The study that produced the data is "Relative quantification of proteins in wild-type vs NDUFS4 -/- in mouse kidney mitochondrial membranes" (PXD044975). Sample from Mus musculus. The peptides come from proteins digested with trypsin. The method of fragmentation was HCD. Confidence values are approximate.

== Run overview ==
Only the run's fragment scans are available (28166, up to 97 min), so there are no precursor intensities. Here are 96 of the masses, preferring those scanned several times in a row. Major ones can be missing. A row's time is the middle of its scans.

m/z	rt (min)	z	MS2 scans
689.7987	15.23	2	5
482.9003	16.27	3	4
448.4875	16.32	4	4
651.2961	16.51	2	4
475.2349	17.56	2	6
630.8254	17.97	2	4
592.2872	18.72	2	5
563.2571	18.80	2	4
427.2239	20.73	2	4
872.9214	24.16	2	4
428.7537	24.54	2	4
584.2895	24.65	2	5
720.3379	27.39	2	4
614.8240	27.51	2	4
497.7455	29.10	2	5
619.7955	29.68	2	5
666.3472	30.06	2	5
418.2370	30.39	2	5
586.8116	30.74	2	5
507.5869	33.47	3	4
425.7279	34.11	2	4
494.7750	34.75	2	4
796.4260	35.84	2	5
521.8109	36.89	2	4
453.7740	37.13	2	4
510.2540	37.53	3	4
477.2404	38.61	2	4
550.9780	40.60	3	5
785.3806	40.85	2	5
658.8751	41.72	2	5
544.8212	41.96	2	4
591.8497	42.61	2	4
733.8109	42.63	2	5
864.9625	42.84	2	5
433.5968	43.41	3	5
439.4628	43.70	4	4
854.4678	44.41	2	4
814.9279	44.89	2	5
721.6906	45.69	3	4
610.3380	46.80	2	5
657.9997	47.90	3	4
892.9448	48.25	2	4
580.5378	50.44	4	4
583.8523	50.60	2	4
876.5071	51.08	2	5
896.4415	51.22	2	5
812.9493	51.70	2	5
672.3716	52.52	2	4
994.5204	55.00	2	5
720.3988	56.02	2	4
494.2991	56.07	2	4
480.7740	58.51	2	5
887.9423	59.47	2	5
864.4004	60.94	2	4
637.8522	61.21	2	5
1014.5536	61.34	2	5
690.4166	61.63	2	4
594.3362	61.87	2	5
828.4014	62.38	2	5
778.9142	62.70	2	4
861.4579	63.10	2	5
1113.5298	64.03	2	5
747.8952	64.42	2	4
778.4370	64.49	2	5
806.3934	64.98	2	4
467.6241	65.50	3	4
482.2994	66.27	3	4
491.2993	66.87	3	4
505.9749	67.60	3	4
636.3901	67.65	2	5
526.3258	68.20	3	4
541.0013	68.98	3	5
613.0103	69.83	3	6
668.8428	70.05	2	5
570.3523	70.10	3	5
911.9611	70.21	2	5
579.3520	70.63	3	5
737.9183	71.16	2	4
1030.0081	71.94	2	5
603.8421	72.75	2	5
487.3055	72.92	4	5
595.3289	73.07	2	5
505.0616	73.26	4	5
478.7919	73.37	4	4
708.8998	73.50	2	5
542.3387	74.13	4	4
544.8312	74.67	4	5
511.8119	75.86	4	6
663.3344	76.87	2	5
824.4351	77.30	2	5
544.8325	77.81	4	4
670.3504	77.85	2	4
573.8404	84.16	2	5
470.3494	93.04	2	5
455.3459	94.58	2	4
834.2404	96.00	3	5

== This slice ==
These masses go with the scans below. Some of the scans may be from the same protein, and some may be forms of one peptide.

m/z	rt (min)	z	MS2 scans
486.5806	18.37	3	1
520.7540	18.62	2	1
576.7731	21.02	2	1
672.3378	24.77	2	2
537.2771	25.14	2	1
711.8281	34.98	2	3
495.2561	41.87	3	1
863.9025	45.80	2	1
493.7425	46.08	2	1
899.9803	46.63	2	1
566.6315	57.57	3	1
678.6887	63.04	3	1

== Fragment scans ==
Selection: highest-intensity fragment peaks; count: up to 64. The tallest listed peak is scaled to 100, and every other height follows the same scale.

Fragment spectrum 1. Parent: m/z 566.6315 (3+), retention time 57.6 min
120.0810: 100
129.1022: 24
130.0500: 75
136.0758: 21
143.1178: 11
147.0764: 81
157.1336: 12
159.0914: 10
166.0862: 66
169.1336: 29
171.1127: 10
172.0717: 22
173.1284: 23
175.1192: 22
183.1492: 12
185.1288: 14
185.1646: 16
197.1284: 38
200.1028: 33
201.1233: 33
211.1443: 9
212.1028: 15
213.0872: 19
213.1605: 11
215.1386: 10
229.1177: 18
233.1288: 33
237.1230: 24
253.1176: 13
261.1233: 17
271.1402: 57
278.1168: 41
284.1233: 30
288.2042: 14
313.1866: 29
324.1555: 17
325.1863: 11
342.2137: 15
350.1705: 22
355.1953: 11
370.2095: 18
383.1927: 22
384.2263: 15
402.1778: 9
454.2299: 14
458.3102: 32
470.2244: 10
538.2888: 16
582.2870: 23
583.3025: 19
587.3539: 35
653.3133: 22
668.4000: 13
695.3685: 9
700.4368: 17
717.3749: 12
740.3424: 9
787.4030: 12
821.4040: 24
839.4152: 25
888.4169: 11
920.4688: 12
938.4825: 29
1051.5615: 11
Best match: VPPETIDSVIVGNVMQ
Reliability: 90%
Also possible: nothing close
From: 3-ketoacyl-CoA thiolase, mitochondrial (Acaa2, Q8BWT1)
Annotation: y1-NH3 at 130.0500, y1 at 147.0764, a2 at 169.1336, b2 at 197.1284, internal-VGN at 271.1402, y2 at 278.1168, internal-PPE at 324.1555, internal-VGNV at 370.2095, internal-IVGN at 384.2263, internal-GNVM at 402.1778, internal-PPETI at 538.2888, internal-PPETID at 653.3133, b8-H2O at 821.4040, b8 at 839.4152, b9-H2O at 920.4688, b9 at 938.4825, b10 at 1051.5615

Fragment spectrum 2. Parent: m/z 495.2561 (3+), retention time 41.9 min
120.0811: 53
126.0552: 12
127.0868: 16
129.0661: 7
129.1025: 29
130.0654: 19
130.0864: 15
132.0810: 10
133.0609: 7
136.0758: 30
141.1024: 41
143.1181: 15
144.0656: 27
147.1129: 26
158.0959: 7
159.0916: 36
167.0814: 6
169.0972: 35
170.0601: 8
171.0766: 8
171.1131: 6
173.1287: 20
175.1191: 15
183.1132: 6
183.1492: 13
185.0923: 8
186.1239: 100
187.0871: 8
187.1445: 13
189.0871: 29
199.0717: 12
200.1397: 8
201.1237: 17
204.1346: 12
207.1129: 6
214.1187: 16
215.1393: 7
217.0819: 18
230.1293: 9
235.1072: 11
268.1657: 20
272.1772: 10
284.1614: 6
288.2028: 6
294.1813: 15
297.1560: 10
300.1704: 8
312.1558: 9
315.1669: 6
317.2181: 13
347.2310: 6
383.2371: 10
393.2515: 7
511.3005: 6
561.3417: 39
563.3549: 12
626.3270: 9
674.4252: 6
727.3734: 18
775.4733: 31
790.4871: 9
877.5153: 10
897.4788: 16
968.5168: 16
Best match: DTLWAGLTDQHVK
Reliability: 99%
Also possible: nothing close
From: 3-ketoacyl-CoA thiolase, mitochondrial (Acaa2, Q8BWT1)
Annotation: y1-H2O at 129.1025, y1-NH3 at 130.0864, y1 at 147.1129, imm(W) at 159.0916, a2 at 189.0871, b2-H2O at 199.0717, b2 at 217.0819, b3-H2O at 312.1558, y3 at 383.2371, y4 at 511.3005, y5 at 626.3270, y6 at 727.3734, y8 at 897.4788, y9 at 968.5168

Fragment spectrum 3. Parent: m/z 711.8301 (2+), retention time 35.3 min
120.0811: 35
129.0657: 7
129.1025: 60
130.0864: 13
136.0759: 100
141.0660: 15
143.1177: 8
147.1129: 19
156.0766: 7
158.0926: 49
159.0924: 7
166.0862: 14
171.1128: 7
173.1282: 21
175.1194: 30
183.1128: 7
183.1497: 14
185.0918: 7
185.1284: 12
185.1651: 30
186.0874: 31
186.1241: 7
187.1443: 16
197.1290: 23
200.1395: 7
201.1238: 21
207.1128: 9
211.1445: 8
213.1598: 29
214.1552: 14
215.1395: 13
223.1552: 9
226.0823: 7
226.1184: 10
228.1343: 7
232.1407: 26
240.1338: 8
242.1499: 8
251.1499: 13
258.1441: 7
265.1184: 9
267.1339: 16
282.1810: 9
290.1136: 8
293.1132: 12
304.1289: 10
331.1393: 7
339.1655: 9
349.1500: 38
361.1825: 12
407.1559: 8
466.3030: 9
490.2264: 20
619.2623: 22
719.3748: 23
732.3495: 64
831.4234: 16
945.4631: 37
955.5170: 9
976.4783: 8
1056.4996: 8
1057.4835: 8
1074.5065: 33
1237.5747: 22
Best match: NAYENVLEEEGR
Reliability: 99%
Also possible: nothing close
From: PDZK1-interacting protein 1 (Pdzk1ip1, Q9CQH0)
Annotation: imm(Y) at 136.0759, a2 at 158.0926, y1 at 175.1194, internal-VL-CO at 185.1651, b2 at 186.0874, internal-VL at 213.1598, y2 at 232.1407, internal-YE-CO at 265.1184, internal-YE at 293.1132, b3-H2O at 331.1393, b3 at 349.1500, y3 at 361.1825, internal-YEN at 407.1559, y4 at 490.2264, y5 at 619.2623, y6 at 732.3495, y7 at 831.4234, y8 at 945.4631, y9-H2O at 1056.4996, y9-NH3 at 1057.4835, y9 at 1074.5065, y10 at 1237.5747

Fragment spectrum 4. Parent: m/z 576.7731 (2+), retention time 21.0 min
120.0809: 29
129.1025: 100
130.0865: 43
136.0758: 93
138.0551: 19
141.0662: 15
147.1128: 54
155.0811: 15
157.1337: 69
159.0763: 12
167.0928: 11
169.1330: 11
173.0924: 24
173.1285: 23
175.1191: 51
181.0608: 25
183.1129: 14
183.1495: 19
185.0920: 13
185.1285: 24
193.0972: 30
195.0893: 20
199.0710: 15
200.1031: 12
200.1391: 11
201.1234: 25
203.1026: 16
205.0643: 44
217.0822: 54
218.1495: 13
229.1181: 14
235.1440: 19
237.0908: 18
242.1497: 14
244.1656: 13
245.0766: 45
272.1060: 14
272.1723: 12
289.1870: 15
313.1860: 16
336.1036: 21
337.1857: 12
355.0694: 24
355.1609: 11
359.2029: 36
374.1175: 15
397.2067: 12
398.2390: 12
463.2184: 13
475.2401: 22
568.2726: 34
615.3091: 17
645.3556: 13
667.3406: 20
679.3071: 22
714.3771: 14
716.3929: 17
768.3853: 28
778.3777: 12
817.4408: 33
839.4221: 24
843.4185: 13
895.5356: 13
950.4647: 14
Best match: M(+15.99)GMTAENLAAK
Reliability: 95%
Also possible: nothing close
From: 3-ketoacyl-CoA thiolase, mitochondrial (Acaa2, Q8BWT1)
Annotation: y1-H2O at 129.1025, y1-NH3 at 130.0865, b2-CH4SO at 141.0662, y1 at 147.1128, y2-H2O at 200.1391, y2-NH3 at 201.1234, b2 at 205.0643, y2 at 218.1495, b3-CH4SO at 272.1060, y3 at 289.1870, b3 at 336.1036, y6 at 645.3556, y7 at 716.3929, y8 at 817.4408

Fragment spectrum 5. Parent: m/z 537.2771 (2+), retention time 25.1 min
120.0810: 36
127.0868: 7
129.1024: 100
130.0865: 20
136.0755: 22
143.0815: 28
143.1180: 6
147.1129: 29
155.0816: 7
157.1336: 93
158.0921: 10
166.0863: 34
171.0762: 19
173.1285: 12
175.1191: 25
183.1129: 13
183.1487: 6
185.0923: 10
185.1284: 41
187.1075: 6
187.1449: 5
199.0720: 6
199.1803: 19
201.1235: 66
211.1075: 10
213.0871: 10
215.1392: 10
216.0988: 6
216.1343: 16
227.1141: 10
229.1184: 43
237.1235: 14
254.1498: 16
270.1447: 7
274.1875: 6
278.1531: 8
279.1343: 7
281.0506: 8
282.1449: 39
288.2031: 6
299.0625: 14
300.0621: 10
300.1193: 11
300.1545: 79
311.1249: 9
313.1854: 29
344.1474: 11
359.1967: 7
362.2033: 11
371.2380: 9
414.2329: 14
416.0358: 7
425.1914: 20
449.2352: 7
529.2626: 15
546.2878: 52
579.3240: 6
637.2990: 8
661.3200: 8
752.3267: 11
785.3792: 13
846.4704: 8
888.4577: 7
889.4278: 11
Best match: ALDLDPSKTN
Reliability: 99%
Also possible: nothing close
From: 3-ketoacyl-CoA thiolase, mitochondrial (Acaa2, Q8BWT1)
Annotation: a2 at 157.1336, b2 at 185.1284, y2-H2O at 216.0988, b3-H2O at 282.1449, internal-DPS at 300.1193, b3 at 300.1545, internal-PSK at 313.1854, internal-DLD at 344.1474, y3 at 362.2033, internal-PSKT at 414.2329, y4 at 449.2352, y5-NH3 at 529.2626, y5 at 546.2878, y6 at 661.3200, y8 at 889.4278

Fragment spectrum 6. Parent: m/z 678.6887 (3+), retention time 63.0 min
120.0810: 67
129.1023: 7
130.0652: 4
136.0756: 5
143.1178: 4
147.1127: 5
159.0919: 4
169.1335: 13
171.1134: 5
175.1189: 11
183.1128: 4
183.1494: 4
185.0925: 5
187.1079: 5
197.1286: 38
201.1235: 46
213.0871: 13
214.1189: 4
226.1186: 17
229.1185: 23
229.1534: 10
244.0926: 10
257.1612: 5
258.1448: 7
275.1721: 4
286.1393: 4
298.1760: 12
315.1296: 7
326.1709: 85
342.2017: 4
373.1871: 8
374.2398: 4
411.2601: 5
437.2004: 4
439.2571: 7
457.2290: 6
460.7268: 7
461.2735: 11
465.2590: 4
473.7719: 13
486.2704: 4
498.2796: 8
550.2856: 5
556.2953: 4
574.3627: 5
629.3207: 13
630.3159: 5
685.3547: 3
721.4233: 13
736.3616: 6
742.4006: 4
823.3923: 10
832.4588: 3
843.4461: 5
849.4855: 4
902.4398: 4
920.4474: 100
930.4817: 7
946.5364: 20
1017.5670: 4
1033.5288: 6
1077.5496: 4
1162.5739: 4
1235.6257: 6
Best match: DLIDVNEAFAPQFLSVQK
Reliability: 99%
Also possible: nothing close
From: 3-ketoacyl-CoA thiolase, mitochondrial (Acaa2, Q8BWT1)
Annotation: imm(F) at 120.0810, y1-H2O at 129.1023, y1 at 147.1127, a2 at 201.1235, b2 at 229.1185, y2-H2O at 257.1612, y2-NH3 at 258.1448, y2 at 275.1721, internal-NEA at 315.1296, b3 at 342.2017, internal-PQF at 373.1871, y3 at 374.2398, b4 at 457.2290, y4 at 461.2735, y8-NH3 2+ at 465.2590, y8 2+ at 473.7719, internal-PQFL at 486.2704, b5 at 556.2953, y5 at 574.3627, y6 at 721.4233, y7-NH3 at 832.4588, y7 at 849.4855, y8 at 946.5364, y9 at 1017.5670

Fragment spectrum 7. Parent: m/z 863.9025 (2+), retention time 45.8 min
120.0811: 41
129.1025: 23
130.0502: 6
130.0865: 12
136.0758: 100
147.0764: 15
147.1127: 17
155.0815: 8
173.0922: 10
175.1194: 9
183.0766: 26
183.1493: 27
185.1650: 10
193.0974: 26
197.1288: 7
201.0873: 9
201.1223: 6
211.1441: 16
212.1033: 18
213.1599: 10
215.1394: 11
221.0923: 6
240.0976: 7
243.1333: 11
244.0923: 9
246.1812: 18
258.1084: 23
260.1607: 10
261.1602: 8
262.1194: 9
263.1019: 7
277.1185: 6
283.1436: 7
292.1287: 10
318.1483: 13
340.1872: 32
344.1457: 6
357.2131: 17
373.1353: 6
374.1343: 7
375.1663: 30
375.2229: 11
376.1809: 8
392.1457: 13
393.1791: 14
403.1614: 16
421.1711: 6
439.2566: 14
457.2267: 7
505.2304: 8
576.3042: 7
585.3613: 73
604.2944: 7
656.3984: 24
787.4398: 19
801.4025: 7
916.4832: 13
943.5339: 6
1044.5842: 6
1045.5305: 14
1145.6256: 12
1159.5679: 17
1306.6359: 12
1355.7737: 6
Best match: EAGYFNEEMAPIEVK
Reliability: 99%
Also possible: nothing close
From: 3-ketoacyl-CoA thiolase, mitochondrial (Acaa2, Q8BWT1)
Annotation: imm(F) at 120.0811, y1-H2O at 129.1025, y1-NH3 at 130.0865, imm(Y) at 136.0758, y1 at 147.1127, a2 at 173.0922, b2-H2O at 183.0766, internal-PI-CO at 183.1493, internal-GY-CO at 193.0974, b2 at 201.0873, internal-PI at 211.1441, internal-IE-CO at 215.1394, internal-GY at 221.0923, b3-H2O at 240.0976, internal-IE at 243.1333, internal-NE at 244.0923, y2 at 246.1812, b3 at 258.1084, internal-FN at 262.1194, internal-AGY at 292.1287, internal-PIE at 340.1872, y3-H2O at 357.2131, internal-NEE at 373.1353, y3 at 375.2229, a4 at 393.1791, b4-H2O at 403.1614, b4 at 421.1711, internal-PIEV at 439.2566, y5 at 585.3613, y6 at 656.3984, y7 at 787.4398, y8 at 916.4832, y9 at 1045.5305, y10 at 1159.5679, y11 at 1306.6359

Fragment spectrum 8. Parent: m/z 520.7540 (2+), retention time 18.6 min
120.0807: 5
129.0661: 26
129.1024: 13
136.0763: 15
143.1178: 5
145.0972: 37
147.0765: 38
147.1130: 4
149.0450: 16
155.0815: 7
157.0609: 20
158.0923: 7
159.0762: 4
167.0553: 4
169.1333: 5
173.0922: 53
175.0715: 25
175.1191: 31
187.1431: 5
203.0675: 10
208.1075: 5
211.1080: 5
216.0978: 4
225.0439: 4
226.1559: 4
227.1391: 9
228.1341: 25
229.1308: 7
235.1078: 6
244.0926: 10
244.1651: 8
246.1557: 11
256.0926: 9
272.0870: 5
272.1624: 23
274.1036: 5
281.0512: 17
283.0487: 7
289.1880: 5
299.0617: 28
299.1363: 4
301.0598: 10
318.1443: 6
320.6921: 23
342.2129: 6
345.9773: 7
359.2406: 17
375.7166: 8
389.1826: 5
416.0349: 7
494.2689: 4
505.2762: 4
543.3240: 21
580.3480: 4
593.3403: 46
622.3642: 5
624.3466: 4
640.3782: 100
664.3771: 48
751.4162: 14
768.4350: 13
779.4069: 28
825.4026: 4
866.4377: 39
Best match: SSSDAAYLAR
Reliability: 99%
Also possible: nothing close
From: 3-ketoacyl-CoA thiolase, mitochondrial (Acaa2, Q8BWT1)
Annotation: imm(Y) at 136.0763, a2 at 147.0765, b2-H2O at 157.0609, y1-NH3 at 158.0923, b2 at 175.0715, y1 at 175.1191, y2-NH3 at 229.1308, b3-H2O at 244.0926, y2 at 246.1557, internal-SDA-H2O at 256.0926, internal-SDA at 274.1036, y3-NH3 at 342.2129, y3 at 359.2406, y4-NH3 at 505.2762, y5 at 593.3403, y6 at 664.3771, y7 at 779.4069, y8 at 866.4377

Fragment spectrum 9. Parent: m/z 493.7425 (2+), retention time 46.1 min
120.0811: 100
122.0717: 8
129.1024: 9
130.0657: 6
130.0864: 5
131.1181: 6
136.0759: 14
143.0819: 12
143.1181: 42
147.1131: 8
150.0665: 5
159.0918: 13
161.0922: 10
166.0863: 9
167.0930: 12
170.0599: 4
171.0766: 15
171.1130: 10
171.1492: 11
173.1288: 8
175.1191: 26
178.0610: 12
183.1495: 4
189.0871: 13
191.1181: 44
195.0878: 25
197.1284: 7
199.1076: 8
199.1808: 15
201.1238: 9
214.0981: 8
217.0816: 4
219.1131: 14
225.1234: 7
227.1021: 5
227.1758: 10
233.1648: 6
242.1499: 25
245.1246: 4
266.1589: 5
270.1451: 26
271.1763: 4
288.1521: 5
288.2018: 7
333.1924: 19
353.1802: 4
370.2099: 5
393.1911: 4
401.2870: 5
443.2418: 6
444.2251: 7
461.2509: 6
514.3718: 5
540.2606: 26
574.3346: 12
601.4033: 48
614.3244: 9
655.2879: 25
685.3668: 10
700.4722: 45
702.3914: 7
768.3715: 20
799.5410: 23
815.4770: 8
Best match: AFIDFMSR
Reliability: 99%
Also possible: nothing close
From: Alpha-actinin-4 (Actn4, P57780) (or a close relative)
Annotation: imm(F) at 120.0811, y1 at 175.1191, a2 at 191.1181, b2 at 219.1131, y2-NH3 at 245.1246, y3 at 393.1911, y4 at 540.2606, y5 at 655.2879, y6 at 768.3715

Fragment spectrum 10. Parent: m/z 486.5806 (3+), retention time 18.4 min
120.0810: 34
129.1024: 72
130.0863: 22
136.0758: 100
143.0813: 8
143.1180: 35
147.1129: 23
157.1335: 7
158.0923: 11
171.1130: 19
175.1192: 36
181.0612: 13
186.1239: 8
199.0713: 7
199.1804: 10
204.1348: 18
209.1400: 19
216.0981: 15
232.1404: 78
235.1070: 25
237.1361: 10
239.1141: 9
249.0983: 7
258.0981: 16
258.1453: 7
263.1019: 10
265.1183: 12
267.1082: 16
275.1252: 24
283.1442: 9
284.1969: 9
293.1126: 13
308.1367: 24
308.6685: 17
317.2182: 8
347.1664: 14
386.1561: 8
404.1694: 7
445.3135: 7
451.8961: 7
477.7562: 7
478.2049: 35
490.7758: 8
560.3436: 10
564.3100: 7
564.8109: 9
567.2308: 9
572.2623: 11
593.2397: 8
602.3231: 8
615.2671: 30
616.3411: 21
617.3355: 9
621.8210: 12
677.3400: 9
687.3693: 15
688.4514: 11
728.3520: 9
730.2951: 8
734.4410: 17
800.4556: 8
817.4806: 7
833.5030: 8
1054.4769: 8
Best match: SQDFYEKDKLGK
Reliability: 99%
Also possible: nothing close
From: NADH dehydrogenase [ubiquinone] 1 alpha subcomplex assembly factor 2 (Ndufaf2, Q59J78)
Annotation: imm(F) at 120.0810, y1-H2O at 129.1024, y1-NH3 at 130.0863, imm(Y) at 136.0758, y1 at 147.1129, y2-H2O at 186.1239, b2-NH3 at 199.0713, y2 at 204.1348, b2 at 216.0981, y3 at 317.2182, y4 at 445.3135, y8 2+ at 490.7758, y5 at 560.3436, y9 2+ at 564.3100, y9 2+ isotope at 564.8109, y10 2+ at 621.8210, y11-NH3 2+ at 677.3400, y7-NH3 at 800.4556, y7 at 817.4806
Probably mixed in: HHEYYLHMDGR, 3+, precursor 486.55. Ions: y1 at 175.1192, y2 at 232.1404, b2 at 275.1252, y3 at 347.1664, b3 at 404.1694, y4 at 478.2049, b4 at 567.2308, y5 at 615.2671, y6 at 728.3520, b5 at 730.2951, y8 at 1054.4769

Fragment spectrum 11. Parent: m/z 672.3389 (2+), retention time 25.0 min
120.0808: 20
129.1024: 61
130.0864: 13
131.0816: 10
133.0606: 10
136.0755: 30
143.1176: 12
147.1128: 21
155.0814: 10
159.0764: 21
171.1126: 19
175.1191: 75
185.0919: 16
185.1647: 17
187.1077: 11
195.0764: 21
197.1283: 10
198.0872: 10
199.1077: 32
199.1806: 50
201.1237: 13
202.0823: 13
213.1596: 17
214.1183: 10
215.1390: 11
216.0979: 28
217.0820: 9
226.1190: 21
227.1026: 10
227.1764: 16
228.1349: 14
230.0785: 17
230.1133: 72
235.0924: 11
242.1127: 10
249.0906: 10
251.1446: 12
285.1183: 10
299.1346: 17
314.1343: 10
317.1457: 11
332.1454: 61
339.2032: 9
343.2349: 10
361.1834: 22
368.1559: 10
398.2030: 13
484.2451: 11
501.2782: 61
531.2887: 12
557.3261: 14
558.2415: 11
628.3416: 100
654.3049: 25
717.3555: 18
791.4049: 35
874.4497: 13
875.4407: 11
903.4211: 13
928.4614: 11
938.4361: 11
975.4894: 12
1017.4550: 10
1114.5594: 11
Best match: TQSVLKEPEPTD
Reliability: 99%
Also possible: nothing close
From: NADH dehydrogenase [ubiquinone] flavoprotein 3, mitochondrial (Ndufv3, Q8BK30)
Annotation: y2-H2O at 217.0820, b2 at 230.1133, y2 at 235.0924, b3-H2O at 299.1346, y3-H2O at 314.1343, b3 at 317.1457, y3 at 332.1454, b4-H2O at 398.2030, y5 at 558.2415, y8 at 928.4614, y10 at 1114.5594

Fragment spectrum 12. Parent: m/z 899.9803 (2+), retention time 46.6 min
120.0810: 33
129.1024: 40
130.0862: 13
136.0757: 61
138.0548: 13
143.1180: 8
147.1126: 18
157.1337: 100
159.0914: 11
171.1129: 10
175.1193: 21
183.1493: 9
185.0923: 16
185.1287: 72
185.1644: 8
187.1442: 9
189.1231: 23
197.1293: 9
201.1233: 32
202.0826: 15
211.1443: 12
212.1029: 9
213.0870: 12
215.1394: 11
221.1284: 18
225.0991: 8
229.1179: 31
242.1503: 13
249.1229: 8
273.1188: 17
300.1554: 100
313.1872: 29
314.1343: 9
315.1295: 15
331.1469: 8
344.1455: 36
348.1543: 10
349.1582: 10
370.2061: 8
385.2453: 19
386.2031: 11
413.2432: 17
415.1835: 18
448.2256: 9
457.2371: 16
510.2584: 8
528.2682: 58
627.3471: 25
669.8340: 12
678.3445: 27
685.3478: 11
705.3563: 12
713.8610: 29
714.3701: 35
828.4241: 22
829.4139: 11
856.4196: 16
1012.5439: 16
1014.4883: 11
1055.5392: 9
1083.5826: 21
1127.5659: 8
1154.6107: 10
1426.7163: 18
Best match: ALDLDPSKTNVSGGAIALG
Reliability: 99%
Also possible: nothing close
From: 3-ketoacyl-CoA thiolase, mitochondrial (Acaa2, Q8BWT1)
Annotation: a2 at 157.1337, y2-H2O at 171.1129, b2 at 185.1287, y2 at 189.1231, internal-SGG at 202.0826, y3-H2O at 242.1503, internal-SGGA at 273.1188, b3 at 300.1554, internal-PSK at 313.1872, internal-DLD at 344.1455, a4 at 385.2453, b4 at 413.2432, b5-H2O at 510.2584, b5 at 528.2682, y8-H2O at 627.3471, b14-NH3 2+ at 669.8340, b14 2+ at 678.3445, y15-NH3 2+ at 685.3478, b15-NH3 2+ at 705.3563, b15 2+ at 713.8610, b10 at 1055.5392, b11 at 1154.6107, b15 at 1426.7163

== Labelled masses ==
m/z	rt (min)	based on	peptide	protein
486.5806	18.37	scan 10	SQDFYEKDKLGK	Ndufaf2
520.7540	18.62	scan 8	SSSDAAYLAR	Acaa2
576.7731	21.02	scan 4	M(+15.99)GMTAENLAAK	Acaa2
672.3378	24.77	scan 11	TQSVLKEPEPTD	Ndufv3
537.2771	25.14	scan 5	ALDLDPSKTN	Acaa2
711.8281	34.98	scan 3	NAYENVLEEEGR	Pdzk1ip1
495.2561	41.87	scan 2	DTLWAGLTDQHVK	Acaa2
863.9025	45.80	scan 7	EAGYFNEEMAPIEVK	Acaa2
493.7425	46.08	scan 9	AFIDFMSR	Actn4 (or a close relative)
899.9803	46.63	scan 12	ALDLDPSKTNVSGGAIALG	Acaa2
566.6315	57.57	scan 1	VPPETIDSVIVGNVMQ	Acaa2
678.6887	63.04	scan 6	DLIDVNEAFAPQFLSVQK	Acaa2

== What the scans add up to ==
- Scans 1, 2, 4, 5, 6, 7, 8 and 12: 8 peptides of 3-ketoacyl-CoA thiolase, mitochondrial (Acaa2, Q8BWT1). These scans cover residues 46-71, 146-158, 161-171, 195-209 and 315-351 of its 397 residues.